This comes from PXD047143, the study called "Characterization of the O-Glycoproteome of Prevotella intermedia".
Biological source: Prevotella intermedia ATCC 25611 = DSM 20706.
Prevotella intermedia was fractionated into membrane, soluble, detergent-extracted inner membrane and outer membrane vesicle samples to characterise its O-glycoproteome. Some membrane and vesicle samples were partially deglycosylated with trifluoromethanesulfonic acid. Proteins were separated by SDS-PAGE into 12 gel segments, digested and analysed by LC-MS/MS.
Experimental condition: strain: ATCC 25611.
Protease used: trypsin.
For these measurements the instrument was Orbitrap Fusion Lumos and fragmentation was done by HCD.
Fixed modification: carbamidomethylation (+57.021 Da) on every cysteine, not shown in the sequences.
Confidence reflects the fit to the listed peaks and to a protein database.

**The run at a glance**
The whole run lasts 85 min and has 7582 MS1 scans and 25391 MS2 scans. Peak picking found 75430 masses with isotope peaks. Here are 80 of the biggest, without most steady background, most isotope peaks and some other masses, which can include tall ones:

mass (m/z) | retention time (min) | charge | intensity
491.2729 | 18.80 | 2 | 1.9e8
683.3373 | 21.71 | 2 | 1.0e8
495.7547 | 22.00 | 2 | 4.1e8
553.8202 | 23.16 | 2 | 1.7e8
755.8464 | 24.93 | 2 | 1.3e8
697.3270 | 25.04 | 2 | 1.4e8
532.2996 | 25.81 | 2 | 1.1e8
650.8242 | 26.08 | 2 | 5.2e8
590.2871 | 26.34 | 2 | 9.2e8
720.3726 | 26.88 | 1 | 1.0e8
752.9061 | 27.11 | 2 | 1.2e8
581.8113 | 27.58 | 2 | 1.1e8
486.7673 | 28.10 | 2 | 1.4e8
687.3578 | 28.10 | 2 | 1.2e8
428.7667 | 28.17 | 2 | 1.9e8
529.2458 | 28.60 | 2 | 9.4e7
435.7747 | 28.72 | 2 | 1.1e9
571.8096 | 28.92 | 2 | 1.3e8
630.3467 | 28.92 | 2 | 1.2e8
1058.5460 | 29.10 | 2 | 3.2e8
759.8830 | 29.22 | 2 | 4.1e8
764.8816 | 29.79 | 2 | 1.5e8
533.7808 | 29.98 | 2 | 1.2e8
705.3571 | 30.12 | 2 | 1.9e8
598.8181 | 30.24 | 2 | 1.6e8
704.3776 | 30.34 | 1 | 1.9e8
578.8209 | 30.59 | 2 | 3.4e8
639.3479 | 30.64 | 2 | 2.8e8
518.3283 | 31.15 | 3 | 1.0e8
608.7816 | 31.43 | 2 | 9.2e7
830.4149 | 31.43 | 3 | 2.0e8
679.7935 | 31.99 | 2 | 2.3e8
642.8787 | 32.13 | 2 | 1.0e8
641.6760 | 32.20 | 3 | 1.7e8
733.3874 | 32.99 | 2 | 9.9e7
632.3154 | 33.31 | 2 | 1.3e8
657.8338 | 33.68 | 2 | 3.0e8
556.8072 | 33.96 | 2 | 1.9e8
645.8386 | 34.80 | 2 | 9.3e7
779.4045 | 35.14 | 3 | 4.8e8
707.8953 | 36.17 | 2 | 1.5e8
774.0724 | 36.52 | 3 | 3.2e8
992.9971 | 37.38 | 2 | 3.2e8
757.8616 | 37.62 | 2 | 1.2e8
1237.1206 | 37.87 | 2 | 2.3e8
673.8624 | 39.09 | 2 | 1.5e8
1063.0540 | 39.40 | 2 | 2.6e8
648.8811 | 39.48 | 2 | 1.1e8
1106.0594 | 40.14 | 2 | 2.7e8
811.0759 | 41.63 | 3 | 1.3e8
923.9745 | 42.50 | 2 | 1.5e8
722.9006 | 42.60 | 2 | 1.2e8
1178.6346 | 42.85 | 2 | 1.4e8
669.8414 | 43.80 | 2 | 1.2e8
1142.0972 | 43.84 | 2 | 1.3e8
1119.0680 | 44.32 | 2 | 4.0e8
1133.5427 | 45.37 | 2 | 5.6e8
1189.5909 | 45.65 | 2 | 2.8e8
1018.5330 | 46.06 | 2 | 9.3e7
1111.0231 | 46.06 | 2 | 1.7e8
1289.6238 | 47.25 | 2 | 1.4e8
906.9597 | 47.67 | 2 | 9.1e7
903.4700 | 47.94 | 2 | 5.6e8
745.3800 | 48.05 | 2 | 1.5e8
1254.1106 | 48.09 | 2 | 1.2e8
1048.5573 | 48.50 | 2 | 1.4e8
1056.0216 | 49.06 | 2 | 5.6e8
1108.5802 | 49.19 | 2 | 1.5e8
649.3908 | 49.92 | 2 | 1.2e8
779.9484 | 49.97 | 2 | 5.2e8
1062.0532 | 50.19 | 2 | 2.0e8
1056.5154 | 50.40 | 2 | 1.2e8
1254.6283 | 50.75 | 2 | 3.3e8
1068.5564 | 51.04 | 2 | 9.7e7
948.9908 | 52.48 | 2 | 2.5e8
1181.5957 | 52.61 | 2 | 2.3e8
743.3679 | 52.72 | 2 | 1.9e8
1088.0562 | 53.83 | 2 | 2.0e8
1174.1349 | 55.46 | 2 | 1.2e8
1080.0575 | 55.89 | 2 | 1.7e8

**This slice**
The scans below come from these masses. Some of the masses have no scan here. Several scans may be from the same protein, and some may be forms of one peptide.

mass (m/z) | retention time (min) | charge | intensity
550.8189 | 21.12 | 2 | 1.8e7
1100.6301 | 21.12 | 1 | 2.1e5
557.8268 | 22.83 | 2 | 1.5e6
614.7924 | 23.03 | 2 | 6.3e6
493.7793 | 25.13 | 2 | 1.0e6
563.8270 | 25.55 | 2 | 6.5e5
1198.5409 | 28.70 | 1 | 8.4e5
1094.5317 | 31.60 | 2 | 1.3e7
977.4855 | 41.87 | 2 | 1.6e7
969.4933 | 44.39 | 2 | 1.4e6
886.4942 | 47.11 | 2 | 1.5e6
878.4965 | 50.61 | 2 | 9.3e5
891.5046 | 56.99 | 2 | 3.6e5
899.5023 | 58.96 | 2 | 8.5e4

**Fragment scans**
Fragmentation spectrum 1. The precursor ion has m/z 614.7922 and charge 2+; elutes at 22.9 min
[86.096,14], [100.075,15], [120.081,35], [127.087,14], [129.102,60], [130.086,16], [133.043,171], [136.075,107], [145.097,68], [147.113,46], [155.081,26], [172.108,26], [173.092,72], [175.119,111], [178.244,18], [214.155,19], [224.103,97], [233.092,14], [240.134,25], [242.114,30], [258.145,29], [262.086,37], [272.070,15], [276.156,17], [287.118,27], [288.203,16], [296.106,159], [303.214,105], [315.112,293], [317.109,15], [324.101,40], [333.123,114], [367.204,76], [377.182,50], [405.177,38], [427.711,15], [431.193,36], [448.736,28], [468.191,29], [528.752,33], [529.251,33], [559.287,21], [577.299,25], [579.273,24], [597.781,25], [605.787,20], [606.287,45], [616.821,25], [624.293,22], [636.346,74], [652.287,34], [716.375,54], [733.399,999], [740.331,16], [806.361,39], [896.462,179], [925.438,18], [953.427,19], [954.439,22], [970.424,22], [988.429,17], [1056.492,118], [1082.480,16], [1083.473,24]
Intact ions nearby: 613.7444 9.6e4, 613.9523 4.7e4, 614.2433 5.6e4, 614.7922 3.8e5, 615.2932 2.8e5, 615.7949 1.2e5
Hits:
- ATCYPGFEKR (99%)
Protein: DJ-1 family protein (CTI16_01115, A0A2G8I2Q2)
Matched peaks:
175.119 y1
303.214 y2
636.346 y5
733.399 y6
367.204 y6 2+
896.462 y7
448.736 y7 2+
1056.492 y8
528.752 y8 2+
579.273 y9 2+
173.092 b2
333.123 b3
716.375 y6-NH3
155.081 b2-H2O
315.112 b3-H2O
145.097 a2
605.787 precursor-H2O 2+
240.134 internal EK-H2O
258.145 internal EK
262.086 internal TC
296.106 internal CY-CO
324.101 internal CY
431.193 internal PGFE
559.287 internal PGFEK
120.081 immonium F
133.043 immonium C(cam)
136.075 immonium Y
529.251 y8 2+ isotope

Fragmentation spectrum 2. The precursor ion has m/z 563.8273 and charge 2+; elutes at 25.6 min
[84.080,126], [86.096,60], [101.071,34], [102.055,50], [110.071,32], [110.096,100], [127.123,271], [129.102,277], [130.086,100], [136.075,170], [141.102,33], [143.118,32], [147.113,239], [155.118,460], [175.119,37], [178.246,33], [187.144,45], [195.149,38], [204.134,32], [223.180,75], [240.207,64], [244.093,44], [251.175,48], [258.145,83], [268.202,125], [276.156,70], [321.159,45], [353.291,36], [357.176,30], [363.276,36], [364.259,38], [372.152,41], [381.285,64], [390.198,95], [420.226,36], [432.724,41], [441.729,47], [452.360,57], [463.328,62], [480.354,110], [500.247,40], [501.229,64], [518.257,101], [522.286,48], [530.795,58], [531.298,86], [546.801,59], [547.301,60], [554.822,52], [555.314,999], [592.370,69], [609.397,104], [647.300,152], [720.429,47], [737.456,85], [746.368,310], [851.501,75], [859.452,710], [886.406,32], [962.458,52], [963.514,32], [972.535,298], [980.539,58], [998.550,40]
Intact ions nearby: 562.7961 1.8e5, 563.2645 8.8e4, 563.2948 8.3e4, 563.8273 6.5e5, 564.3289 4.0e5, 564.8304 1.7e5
Hits:
- [+26.0157]-KLLVEQNEK (90%)
Protein: DJ-1 family protein (CTI16_01115, A0A2G8I2Q2)
Matched peaks:
147.113 y1
276.156 y2
390.198 y3
518.257 y4
647.300 y5
746.368 y6
859.452 y7
972.535 y8
155.118 b1
268.202 b2
381.285 b3
480.354 b4
609.397 b5
737.456 b6
851.501 b7
980.539 b8
129.102 y1-H2O
130.086 y1-NH3
258.145 y2-H2O
500.247 y4-H2O
501.229 y4-NH3
251.175 b2-NH3
363.276 b3-H2O
364.259 b3-NH3
463.328 b4-NH3
592.370 b5-NH3
720.429 b6-NH3
963.514 b8-NH3
127.123 a1
240.207 a2
353.291 a3
452.360 a4
554.822 precursor-H2O 2+
555.314 precursor-NH3 2+
244.093 internal NE
357.176 internal VEQ
372.152 internal EQN
84.080 immonium K-NH3
86.096 immonium L/I
101.071 immonium Q
102.055 immonium E

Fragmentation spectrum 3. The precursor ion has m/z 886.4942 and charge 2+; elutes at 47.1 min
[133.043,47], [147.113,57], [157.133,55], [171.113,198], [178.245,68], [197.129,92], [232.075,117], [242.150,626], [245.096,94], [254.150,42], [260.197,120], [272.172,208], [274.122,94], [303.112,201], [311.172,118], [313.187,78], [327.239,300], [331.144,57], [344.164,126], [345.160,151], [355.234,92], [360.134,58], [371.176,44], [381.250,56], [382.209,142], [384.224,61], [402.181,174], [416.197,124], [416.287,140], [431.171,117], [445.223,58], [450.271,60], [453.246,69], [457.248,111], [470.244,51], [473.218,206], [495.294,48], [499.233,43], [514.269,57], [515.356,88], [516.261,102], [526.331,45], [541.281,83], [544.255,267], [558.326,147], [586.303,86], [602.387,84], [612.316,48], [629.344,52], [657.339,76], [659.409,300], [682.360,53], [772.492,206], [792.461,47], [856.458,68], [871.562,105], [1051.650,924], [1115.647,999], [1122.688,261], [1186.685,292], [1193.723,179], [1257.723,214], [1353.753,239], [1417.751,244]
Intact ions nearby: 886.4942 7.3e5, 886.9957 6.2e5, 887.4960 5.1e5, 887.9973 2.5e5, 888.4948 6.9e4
Hits:
- LGAICAAPM[+15.9949]VLGSVGVLK (99%)
Protein: DJ-1 family protein (CTI16_01115, A0A2G8I2Q2)
Matched peaks:
147.113 y1
260.197 y2
416.287 y4
515.356 y5
602.387 y6
659.409 y7
772.492 y8
871.562 y9
1115.647 y11
558.326 y11 2+
1186.685 y12
1257.723 y13
1417.751 y14
171.113 b2
242.150 b3
355.234 b4
586.303 b6
657.339 b7
1051.650 y11-CH4SO
526.331 y11-CH4SO 2+
1122.688 y12-CH4SO
1193.723 y13-CH4SO
1353.753 y14-CH4SO
327.239 a4
629.344 a7
232.075 internal CA
245.096 internal PM[+15.9949]
274.122 internal IC
303.112 internal CAA
344.164 internal PM[+15.9949]V
345.160 internal AIC
402.181 internal GAIC
416.197 internal AICA
457.248 internal PM[+15.9949]VL
514.269 internal PM[+15.9949]VLG
133.043 immonium C(cam)

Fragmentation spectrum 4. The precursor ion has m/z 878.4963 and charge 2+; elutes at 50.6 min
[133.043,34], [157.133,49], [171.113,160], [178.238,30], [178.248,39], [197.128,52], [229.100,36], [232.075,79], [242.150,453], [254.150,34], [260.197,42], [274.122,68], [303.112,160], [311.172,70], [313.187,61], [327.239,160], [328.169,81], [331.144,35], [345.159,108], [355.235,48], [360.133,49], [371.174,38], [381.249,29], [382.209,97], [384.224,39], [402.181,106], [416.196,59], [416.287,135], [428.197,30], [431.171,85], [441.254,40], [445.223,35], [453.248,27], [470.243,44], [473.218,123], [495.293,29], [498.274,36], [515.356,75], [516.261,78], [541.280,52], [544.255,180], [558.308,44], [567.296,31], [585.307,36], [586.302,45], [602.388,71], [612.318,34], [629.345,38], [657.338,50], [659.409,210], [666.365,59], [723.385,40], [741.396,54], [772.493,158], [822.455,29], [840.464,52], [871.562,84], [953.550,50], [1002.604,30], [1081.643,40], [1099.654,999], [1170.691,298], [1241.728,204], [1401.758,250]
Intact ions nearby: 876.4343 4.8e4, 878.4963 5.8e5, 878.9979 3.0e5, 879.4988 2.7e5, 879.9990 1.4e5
Compared with scan 3, the neutral mass is about 16.00 Da lighter. The peaks in common include that scan's b7, y2, y4, y5, y6, y7, y8 and y9. Moved by the same mass: scan 3's y11 to 1099.654, y12 to 1170.691, y13 to 1241.728, y14 to 1401.758.
Hits:
- LGAICAAPMVLGSVGVLK (99%)
Protein: DJ-1 family protein (CTI16_01115, A0A2G8I2Q2)
Matched peaks:
260.197 y2
416.287 y4
515.356 y5
602.388 y6
659.409 y7
772.493 y8
871.562 y9
1002.604 y10
1099.654 y11
1170.691 y12
1241.728 y13
1401.758 y14
171.113 b2
242.150 b3
355.235 b4
586.302 b6
657.338 b7
1081.643 y11-H2O
327.239 a4
558.308 a6
629.345 a7
229.100 internal PM
232.075 internal CA
274.122 internal IC
303.112 internal CAA
328.169 internal PMV
345.159 internal AIC
371.174 internal AAPM
402.181 internal GAIC
416.196 internal AICA
441.254 internal PMVL
498.274 internal PMVLG
585.307 internal PMVLGS
133.043 immonium C(cam)

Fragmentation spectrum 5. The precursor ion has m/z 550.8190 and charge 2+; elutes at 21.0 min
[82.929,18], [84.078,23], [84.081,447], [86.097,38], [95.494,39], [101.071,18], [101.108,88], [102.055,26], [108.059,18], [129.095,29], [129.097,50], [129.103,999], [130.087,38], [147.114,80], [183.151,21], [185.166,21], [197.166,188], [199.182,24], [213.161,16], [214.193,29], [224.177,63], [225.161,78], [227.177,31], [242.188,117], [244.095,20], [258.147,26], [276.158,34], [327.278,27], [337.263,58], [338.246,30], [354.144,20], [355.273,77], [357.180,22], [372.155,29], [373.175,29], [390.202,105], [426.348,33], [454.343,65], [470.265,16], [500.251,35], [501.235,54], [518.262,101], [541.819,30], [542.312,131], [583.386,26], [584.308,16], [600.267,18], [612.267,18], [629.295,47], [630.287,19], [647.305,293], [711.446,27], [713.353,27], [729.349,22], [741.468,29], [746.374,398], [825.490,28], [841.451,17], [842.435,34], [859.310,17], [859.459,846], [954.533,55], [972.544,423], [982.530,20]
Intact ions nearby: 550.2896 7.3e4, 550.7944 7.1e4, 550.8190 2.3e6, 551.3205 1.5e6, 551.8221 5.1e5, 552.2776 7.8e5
Relative to scan 2, this peptide measures about 26.02 Da lighter. Recurring here: scan 2's y1, y2, y3, y4, y5, y6, y7 and y8. Moved by the same mass: that scan's b2 to 242.188, b3 to 355.273, b4 to 454.343, b5 to 583.386, b6 to 711.446.
Hits:
- KLLVEQNEK (99%)
Protein: DJ-1 family protein (CTI16_01115, A0A2G8I2Q2)
Matched peaks:
147.114 y1
276.158 y2
390.202 y3
518.262 y4
647.305 y5
746.374 y6
859.459 y7
972.544 y8
242.188 b2
355.273 b3
454.343 b4
583.386 b5
711.446 b6
825.490 b7
954.533 b8
129.103 y1-H2O
130.087 y1-NH3
258.147 y2-H2O
373.175 y3-NH3
500.251 y4-H2O
501.235 y4-NH3
629.295 y5-H2O
729.349 y6-NH3
841.451 y7-H2O
842.435 y7-NH3
224.177 b2-H2O
225.161 b2-NH3
337.263 b3-H2O
338.246 b3-NH3
101.108 a1
214.193 a2
327.278 a3
426.348 a4
541.819 precursor-H2O 2+
542.312 precursor-NH3 2+
185.166 internal LV-CO
199.182 internal LL-CO
213.161 internal LV
227.177 internal LL
244.095 internal NE
354.144 internal EQN-H2O
357.180 internal VEQ
372.155 internal EQN
470.265 internal LVEQ
84.081 immonium K-NH3
86.097 immonium L/I
101.071 immonium Q
102.055 immonium E

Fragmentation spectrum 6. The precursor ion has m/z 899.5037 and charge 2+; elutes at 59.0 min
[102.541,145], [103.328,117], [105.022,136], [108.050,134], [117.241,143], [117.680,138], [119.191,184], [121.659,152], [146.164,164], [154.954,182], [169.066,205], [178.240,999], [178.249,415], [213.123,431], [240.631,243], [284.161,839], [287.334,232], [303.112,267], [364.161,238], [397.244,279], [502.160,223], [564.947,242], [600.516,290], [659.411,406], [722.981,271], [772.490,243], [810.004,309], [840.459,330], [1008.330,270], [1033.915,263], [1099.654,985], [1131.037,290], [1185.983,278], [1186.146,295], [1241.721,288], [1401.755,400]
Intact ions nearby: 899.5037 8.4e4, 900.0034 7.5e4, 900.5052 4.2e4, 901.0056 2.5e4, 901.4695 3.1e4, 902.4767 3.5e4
Hits:
- [+42.0106]-LGAICAAPMVLGSVGVLK (35%)
- none of these (65%)
Protein: DJ-1 family protein (CTI16_01115, A0A2G8I2Q2), if the peptide is right
Matched peaks:
659.411 y7
772.490 y8
1099.654 y11
1241.721 y13
1401.755 y14
213.123 b2
284.161 b3
397.244 b4
303.112 internal CAA

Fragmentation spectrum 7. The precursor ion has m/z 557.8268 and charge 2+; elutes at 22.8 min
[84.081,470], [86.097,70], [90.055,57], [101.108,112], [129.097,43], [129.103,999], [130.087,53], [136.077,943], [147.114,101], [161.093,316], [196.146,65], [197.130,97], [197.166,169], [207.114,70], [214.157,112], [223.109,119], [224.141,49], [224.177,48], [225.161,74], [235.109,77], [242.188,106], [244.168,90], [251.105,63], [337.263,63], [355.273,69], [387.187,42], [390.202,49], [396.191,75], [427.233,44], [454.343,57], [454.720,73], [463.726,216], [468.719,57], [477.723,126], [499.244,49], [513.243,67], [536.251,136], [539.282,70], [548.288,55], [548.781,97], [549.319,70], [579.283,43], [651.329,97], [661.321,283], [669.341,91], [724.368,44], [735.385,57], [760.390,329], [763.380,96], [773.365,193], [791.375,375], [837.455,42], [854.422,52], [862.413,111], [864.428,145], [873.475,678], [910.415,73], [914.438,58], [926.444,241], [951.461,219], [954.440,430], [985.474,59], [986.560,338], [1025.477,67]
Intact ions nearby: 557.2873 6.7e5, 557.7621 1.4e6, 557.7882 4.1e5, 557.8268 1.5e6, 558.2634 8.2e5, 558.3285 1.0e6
Compared with scan 5, the neutral mass is about 14.02 Da heavier. Shared peaks include scan 5's b2, b3, b4, y1 and y3. Shifted by that mass: that scan's y5 to 661.321, y6 to 760.390, y7 to 873.475, y8 to 986.560.
Hits:
- KLLVE[+14.0157]QNEK (65%)
- KLLVEQNE[+14.0157]K (20%)
The doubt is over which residue is modified.
Protein: DJ-1 family protein (CTI16_01115, A0A2G8I2Q2)
Matched peaks for the first candidate:
147.114 y1
390.202 y3
661.321 y5
760.390 y6
873.475 y7
986.560 y8
242.188 b2
355.273 b3
454.343 b4
129.103 y1-H2O
130.087 y1-NH3
224.177 b2-H2O
225.161 b2-NH3
337.263 b3-H2O
101.108 a1
549.319 precursor-NH3 2+
84.081 immonium K-NH3
86.097 immonium L/I

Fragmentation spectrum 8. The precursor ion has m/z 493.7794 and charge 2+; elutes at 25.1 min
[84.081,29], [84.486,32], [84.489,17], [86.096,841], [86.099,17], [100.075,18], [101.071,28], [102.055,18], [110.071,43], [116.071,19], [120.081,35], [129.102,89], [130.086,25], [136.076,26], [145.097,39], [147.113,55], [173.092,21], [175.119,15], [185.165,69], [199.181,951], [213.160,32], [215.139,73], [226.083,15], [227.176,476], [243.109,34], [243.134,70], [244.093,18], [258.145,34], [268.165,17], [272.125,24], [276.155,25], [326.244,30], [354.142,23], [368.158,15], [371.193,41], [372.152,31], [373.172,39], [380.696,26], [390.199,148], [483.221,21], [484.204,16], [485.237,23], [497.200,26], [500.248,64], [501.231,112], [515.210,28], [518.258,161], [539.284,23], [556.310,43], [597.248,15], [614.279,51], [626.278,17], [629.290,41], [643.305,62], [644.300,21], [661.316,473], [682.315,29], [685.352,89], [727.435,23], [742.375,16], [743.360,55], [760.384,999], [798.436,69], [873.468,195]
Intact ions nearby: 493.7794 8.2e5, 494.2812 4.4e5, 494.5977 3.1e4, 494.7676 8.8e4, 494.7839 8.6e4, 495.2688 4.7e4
Relative to scan 5, this peptide measures about 114.08 Da lighter. The peaks in common include that scan's y1, y2, y3 and y4.
Hits:
- LLVE[+14.0157]QNEK (90%)
Protein: DJ-1 family protein (CTI16_01115, A0A2G8I2Q2)
Matched peaks:
147.113 y1
276.155 y2
390.199 y3
518.258 y4
661.316 y5
760.384 y6
380.696 y6 2+
873.468 y7
227.176 b2
326.244 b3
129.102 y1-H2O
130.086 y1-NH3
258.145 y2-H2O
373.172 y3-NH3
500.248 y4-H2O
501.231 y4-NH3
643.305 y5-H2O
742.375 y6-H2O
743.360 y6-NH3
199.181 a2
185.165 internal LV-CO
213.160 internal LV
215.139 internal VE[+14.0157]-CO
226.083 internal NE-H2O
243.109 internal QN
243.134 internal VE[+14.0157]
244.093 internal NE
272.125 internal E[+14.0157]Q
354.142 internal QNE-H2O
371.193 internal VE[+14.0157]Q
372.152 internal QNE
485.237 internal VE[+14.0157]QN
515.210 internal E[+14.0157]QNE
84.081 immonium K-NH3
86.096 immonium L/I
101.071 immonium Q
102.055 immonium E

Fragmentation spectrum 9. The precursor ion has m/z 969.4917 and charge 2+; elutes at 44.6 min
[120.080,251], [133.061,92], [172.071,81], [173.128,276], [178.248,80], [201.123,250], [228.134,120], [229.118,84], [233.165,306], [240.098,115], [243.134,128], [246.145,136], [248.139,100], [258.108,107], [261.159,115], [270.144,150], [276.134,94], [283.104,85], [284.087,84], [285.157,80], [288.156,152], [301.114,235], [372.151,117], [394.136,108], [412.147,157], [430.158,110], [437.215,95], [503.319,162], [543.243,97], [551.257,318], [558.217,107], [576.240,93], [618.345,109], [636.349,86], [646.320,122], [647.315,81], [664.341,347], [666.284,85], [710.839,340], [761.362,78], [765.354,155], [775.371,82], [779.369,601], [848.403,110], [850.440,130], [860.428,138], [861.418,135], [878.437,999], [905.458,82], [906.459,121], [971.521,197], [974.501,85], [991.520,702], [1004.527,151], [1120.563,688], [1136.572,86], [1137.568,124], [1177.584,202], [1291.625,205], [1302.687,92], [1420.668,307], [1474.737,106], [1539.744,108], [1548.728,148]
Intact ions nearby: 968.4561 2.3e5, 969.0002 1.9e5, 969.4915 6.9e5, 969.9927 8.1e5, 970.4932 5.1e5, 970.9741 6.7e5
Hits:
- TVSISDSLMVESAN[+0.9840]GVTVK (85%)
- none of these (15%)
Protein: DJ-1 family protein (CTI16_01115, A0A2G8I2Q2)
Matched peaks:
503.319 y5
618.345 y6
905.458 y9
1004.527 y10
201.123 b2
288.156 b3
860.428 y17-H2O 2+
270.144 b3-H2O
173.128 a2

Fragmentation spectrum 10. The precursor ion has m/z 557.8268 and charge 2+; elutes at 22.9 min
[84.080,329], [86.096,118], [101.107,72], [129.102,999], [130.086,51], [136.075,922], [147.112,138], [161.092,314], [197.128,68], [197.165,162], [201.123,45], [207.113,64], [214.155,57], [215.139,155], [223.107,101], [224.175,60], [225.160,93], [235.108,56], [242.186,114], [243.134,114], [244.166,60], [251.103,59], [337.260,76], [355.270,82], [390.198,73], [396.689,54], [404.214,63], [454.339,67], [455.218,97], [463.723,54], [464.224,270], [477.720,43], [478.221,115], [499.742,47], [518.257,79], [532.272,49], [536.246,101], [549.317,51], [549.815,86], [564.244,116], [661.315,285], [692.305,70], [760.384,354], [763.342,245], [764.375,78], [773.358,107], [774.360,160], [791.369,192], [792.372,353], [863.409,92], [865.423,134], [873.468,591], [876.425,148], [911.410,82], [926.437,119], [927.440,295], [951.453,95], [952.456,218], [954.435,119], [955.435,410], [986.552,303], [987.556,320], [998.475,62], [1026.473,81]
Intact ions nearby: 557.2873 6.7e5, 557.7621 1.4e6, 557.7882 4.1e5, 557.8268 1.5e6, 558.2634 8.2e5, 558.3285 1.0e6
Hits:
- KLLVE[+14.0157]QNEK (45%)
- KLLVEQNE[+14.0157]K (45%)
The doubt is over which residue is modified.
Protein: DJ-1 family protein (CTI16_01115, A0A2G8I2Q2)
Matched peaks for the first candidate:
147.112 y1
390.198 y3
518.257 y4
661.315 y5
760.384 y6
873.468 y7
986.552 y8
242.186 b2
355.270 b3
454.339 b4
129.102 y1-H2O
130.086 y1-NH3
224.175 b2-H2O
225.160 b2-NH3
337.260 b3-H2O
101.107 a1
549.317 precursor-NH3 2+
84.080 immonium K-NH3
86.096 immonium L/I
987.556 y8 isotope

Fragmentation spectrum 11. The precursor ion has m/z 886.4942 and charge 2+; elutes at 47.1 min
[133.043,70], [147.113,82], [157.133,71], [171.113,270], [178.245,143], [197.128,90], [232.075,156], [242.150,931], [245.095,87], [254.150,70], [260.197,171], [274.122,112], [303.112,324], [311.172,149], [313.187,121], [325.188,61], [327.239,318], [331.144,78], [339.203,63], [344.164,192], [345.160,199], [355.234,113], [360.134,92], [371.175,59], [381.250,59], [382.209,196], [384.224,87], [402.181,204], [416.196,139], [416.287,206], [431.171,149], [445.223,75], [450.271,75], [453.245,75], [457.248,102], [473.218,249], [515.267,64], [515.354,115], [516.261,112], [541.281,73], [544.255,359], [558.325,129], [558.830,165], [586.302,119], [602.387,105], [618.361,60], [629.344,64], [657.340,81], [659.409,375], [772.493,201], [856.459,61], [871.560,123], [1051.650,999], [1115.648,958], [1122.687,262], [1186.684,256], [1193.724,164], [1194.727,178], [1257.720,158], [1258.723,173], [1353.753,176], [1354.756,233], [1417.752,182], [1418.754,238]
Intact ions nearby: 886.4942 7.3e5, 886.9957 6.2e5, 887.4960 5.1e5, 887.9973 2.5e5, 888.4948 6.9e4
Same precursor as scan 3 and at about the same time. Shared peaks include that scan's y7, y8, y9, y11, y11 2+, y12, y13 and y14.
Hits:
- LGAICAAPM[+15.9949]VLGSVGVLK (99%)
Protein: DJ-1 family protein (CTI16_01115, A0A2G8I2Q2)
Matched peaks:
147.113 y1
260.197 y2
416.287 y4
515.354 y5
602.387 y6
659.409 y7
772.493 y8
871.560 y9
1115.648 y11
558.325 y11 2+
1186.684 y12
1257.720 y13
1417.752 y14
171.113 b2
242.150 b3
355.234 b4
515.267 b5
586.302 b6
657.340 b7
1051.650 y11-CH4SO
1122.687 y12-CH4SO
1193.724 y13-CH4SO
1353.753 y14-CH4SO
327.239 a4
629.344 a7
303.112 internal CAA
344.164 internal PM[+15.9949]V
345.160 internal AIC
402.181 internal GAIC
416.196 internal AICA
457.248 internal PM[+15.9949]VL
133.043 immonium C(cam)
558.830 y11 2+ isotope
1194.727 y13-CH4SO isotope
1258.723 y13 isotope
1354.756 y14-CH4SO isotope
1418.754 y14 isotope

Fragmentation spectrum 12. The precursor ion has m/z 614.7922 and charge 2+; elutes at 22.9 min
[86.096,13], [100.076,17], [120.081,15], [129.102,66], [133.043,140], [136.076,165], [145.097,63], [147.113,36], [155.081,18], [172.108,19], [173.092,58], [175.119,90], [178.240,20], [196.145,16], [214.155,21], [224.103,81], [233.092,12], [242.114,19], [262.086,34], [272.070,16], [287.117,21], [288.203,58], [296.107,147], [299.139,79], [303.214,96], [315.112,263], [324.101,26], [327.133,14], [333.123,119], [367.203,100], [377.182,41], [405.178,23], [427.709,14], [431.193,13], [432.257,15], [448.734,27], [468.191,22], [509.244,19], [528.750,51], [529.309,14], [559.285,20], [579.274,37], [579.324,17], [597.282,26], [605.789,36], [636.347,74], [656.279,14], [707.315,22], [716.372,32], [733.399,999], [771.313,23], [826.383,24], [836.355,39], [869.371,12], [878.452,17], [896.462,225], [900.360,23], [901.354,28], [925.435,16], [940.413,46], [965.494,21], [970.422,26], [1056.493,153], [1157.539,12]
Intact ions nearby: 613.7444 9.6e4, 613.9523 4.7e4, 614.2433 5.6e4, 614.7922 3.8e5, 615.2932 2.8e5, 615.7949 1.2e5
Same precursor as scan 1 and at about the same time. The peaks in common include that scan's y5, y6, y6 2+, y7, y7 2+, y8, y8 2+ and y9 2+.
Hits:
- ATCYPGFEKR (99%)
Protein: DJ-1 family protein (CTI16_01115, A0A2G8I2Q2)
Matched peaks:
175.119 y1
303.214 y2
432.257 y3
579.324 y4
636.347 y5
733.399 y6
367.203 y6 2+
896.462 y7
448.734 y7 2+
1056.493 y8
528.750 y8 2+
1157.539 y9
579.274 y9 2+
173.092 b2
333.123 b3
716.372 y6-NH3
878.452 y7-H2O
155.081 b2-H2O
315.112 b3-H2O
145.097 a2
605.789 precursor-H2O 2+
262.086 internal TC
296.107 internal CY-CO
324.101 internal CY
431.193 internal PGFE
559.285 internal PGFEK
120.081 immonium F
133.043 immonium C(cam)
136.076 immonium Y

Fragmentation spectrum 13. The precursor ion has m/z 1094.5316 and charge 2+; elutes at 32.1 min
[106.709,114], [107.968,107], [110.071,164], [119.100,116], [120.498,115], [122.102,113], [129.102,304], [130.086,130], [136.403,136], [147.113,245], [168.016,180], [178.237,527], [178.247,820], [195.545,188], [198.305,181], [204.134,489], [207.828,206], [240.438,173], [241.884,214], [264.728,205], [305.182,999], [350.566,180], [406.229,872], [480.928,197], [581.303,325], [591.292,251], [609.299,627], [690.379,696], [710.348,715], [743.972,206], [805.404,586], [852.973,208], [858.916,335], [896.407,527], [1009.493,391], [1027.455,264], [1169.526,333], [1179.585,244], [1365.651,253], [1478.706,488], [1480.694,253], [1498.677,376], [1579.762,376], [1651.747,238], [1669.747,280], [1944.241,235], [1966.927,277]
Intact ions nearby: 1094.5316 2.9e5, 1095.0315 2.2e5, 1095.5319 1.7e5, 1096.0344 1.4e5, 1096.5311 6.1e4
Hits:
- LTGAEHTGELCTIDGNITTGK (99%)
Protein: DJ-1 family protein (CTI16_01115, A0A2G8I2Q2)
Matched peaks:
147.113 y1
204.134 y2
305.182 y3
406.229 y4
690.379 y7
805.404 y8
1478.706 y14
1579.762 y15
858.916 y16 2+
609.299 b6
710.348 b7
896.407 b9
1009.493 b10
1169.526 b11
1498.677 b14
1669.747 b16
129.102 y1-H2O
130.086 y1-NH3
591.292 b6-H2O
1365.651 b13-H2O
1651.747 b16-H2O
1966.927 b19-H2O
581.303 a6
110.071 immonium H

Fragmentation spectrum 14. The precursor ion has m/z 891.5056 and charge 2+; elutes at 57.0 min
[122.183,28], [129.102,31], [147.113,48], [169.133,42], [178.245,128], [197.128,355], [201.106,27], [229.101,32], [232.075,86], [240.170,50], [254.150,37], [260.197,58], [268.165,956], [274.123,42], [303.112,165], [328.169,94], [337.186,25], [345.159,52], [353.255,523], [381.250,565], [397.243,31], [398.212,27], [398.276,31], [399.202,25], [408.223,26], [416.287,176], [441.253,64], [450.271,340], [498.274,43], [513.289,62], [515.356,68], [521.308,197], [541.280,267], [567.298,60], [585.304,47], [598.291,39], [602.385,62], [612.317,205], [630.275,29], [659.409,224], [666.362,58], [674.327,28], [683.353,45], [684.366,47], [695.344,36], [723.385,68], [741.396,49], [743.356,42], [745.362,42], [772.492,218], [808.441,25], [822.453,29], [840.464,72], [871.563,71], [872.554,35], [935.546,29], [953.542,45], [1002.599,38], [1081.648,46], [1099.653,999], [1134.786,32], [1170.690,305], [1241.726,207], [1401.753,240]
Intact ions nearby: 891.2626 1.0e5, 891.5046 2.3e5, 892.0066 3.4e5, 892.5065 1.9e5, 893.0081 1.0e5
Against scan 4, this peptide measures about 26.02 Da heavier. Shared peaks include scan 4's y7, y8, y9, y10, y11, y12, y13 and y14. Moved by the same mass: that scan's b2 to 197.128, b3 to 268.165, b4 to 381.250, b6 to 612.317, b7 to 683.353.
Hits:
- [+26.0157]-LGAICAAPMVLGSVGVLK (90%)
Protein: DJ-1 family protein (CTI16_01115, A0A2G8I2Q2)
Matched peaks:
147.113 y1
260.197 y2
416.287 y4
515.356 y5
602.385 y6
659.409 y7
772.492 y8
871.563 y9
1002.599 y10
1099.653 y11
1170.690 y12
1241.726 y13
1401.753 y14
197.128 b2
268.165 b3
381.250 b4
541.280 b5
612.317 b6
683.353 b7
129.102 y1-H2O
398.276 y4-H2O
1081.648 y11-H2O
169.133 a2
240.170 a3
353.255 a4
201.106 internal PM-CO
229.101 internal PM
232.075 internal CA
274.123 internal IC
303.112 internal CAA
328.169 internal PMV
345.159 internal AIC
399.202 internal APMV
441.253 internal PMVL
498.274 internal PMVLG
585.304 internal PMVLGS

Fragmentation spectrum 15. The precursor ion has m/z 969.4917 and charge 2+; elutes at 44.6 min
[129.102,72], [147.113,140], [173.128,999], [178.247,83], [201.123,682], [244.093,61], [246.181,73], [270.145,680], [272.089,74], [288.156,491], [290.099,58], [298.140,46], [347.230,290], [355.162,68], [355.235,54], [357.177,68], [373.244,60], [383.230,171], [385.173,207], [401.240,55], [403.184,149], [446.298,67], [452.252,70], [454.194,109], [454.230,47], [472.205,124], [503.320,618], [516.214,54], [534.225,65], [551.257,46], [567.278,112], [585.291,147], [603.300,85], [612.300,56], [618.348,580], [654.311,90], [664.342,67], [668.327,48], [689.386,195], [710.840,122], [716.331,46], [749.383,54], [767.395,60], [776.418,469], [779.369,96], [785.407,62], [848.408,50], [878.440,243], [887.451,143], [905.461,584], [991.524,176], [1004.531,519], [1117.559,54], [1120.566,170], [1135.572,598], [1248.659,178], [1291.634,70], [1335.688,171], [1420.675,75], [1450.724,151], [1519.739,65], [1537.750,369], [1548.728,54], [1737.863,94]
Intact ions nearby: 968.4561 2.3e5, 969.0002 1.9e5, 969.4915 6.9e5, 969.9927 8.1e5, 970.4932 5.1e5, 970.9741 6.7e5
Same precursor as scan 9 and at about the same time. The peaks in common include scan 9's b2, b3, y5, y6, y9 and y10.
Hits:
- TVSISDSLMVESAN[+0.9840]GVTVK (99%)
Protein: DJ-1 family protein (CTI16_01115, A0A2G8I2Q2)
Matched peaks:
147.113 y1
246.181 y2
347.230 y3
446.298 y4
503.320 y5
618.348 y6
689.386 y7
776.418 y8
905.461 y9
1004.531 y10
1135.572 y11
1248.659 y12
1335.688 y13
1450.724 y14
1537.750 y15
1737.863 y17
201.123 b2
288.156 b3
401.240 b4
603.300 b6
129.102 y1-H2O
887.451 y9-H2O
1117.559 y11-H2O
1519.739 y15-H2O
270.145 b3-H2O
383.230 b4-H2O
585.291 b6-H2O
785.407 b8-H2O
173.128 a2
373.244 a4
244.093 internal AN[+0.9840]G
272.089 internal SDS-H2O
290.099 internal SDS
403.184 internal SISD

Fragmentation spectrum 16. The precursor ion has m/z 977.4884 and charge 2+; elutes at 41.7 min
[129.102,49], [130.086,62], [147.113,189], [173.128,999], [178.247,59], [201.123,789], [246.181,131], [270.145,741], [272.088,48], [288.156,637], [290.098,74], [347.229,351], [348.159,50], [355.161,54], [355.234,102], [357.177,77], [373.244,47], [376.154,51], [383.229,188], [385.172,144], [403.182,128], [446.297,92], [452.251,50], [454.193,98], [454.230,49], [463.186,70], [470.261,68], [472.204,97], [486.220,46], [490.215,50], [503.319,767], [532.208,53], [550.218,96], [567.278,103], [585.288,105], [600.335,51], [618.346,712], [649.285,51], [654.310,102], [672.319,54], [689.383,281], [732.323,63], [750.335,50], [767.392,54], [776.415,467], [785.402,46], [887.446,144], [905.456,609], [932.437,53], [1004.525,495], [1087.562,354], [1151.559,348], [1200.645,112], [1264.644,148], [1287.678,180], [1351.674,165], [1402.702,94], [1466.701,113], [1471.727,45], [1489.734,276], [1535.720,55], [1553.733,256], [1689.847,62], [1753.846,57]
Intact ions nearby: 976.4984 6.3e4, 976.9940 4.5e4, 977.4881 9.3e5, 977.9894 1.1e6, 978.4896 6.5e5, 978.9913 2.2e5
Compared with scan 9, this peptide measures about 15.99 Da heavier. The peaks in common include scan 9's b2, b3, y5, y6, y9 and y10.
Hits:
- TVSISDSLM[+15.9949]VESAN[+0.9840]GVTVK (99%)
Protein: DJ-1 family protein (CTI16_01115, A0A2G8I2Q2)
Matched peaks:
147.113 y1
246.181 y2
347.229 y3
446.297 y4
503.319 y5
618.346 y6
689.383 y7
776.415 y8
905.456 y9
1004.525 y10
1151.559 y11
1264.644 y12
1351.674 y13
1466.701 y14
1553.733 y15
1753.846 y17
201.123 b2
288.156 b3
129.102 y1-H2O
130.086 y1-NH3
600.335 y6-H2O
887.446 y9-H2O
1087.562 y11-CH4SO
567.278 y11-H2O 2+
1200.645 y12-CH4SO
1287.678 y13-CH4SO
1402.702 y14-CH4SO
1489.734 y15-CH4SO
1535.720 y15-H2O
1689.847 y17-CH4SO
270.145 b3-H2O
383.229 b4-H2O
470.261 b5-H2O
585.288 b6-H2O
672.319 b7-H2O
785.402 b8-H2O
932.437 b9-H2O
173.128 a2
272.088 internal SDS-H2O
290.098 internal SDS
348.159 internal SLM[+15.9949]
376.154 internal M[+15.9949]VE
403.182 internal SISD
463.186 internal DSLM[+15.9949]

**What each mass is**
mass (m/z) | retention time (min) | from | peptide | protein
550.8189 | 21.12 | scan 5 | KLLVEQNEK | DJ-1 family protein (A0A2G8I2Q2)
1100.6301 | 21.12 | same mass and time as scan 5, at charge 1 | KLLVEQNEK | DJ-1 family protein (A0A2G8I2Q2)
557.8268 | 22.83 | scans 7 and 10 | KLLVE[+14.0157]QNEK (site uncertain) | DJ-1 family protein (A0A2G8I2Q2)
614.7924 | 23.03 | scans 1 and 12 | ATCYPGFEKR | DJ-1 family protein (A0A2G8I2Q2)
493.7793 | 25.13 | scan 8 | LLVE[+14.0157]QNEK | DJ-1 family protein (A0A2G8I2Q2)
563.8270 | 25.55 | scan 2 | [+26.0157]-KLLVEQNEK | DJ-1 family protein (A0A2G8I2Q2)
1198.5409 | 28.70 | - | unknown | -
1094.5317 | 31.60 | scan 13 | LTGAEHTGELCTIDGNITTGK | DJ-1 family protein (A0A2G8I2Q2)
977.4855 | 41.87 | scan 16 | TVSISDSLM[+15.9949]VESAN[+0.9840]GVTVK | DJ-1 family protein (A0A2G8I2Q2)
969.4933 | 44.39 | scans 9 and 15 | TVSISDSLMVESAN[+0.9840]GVTVK | DJ-1 family protein (A0A2G8I2Q2)
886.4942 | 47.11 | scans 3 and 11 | LGAICAAPM[+15.9949]VLGSVGVLK | DJ-1 family protein (A0A2G8I2Q2)
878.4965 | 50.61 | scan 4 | LGAICAAPMVLGSVGVLK | DJ-1 family protein (A0A2G8I2Q2)
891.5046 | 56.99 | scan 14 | [+26.0157]-LGAICAAPMVLGSVGVLK | DJ-1 family protein (A0A2G8I2Q2)
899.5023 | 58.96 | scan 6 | [+42.0106]-LGAICAAPMVLGSVGVLK (only a guess) | DJ-1 family protein (A0A2G8I2Q2), if the peptide is right

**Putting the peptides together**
- Scans 1, 2, 3, 4, 5, 7, 8, 9, 10, 11, 12, 13, 14, 15 and 16: 6 peptides of DJ-1 family protein (CTI16_01115, A0A2G8I2Q2). These scans cover residues 33-51, 88-96, 100-117 and 121-151 of its 189 residues. Scan 6 may belong here too.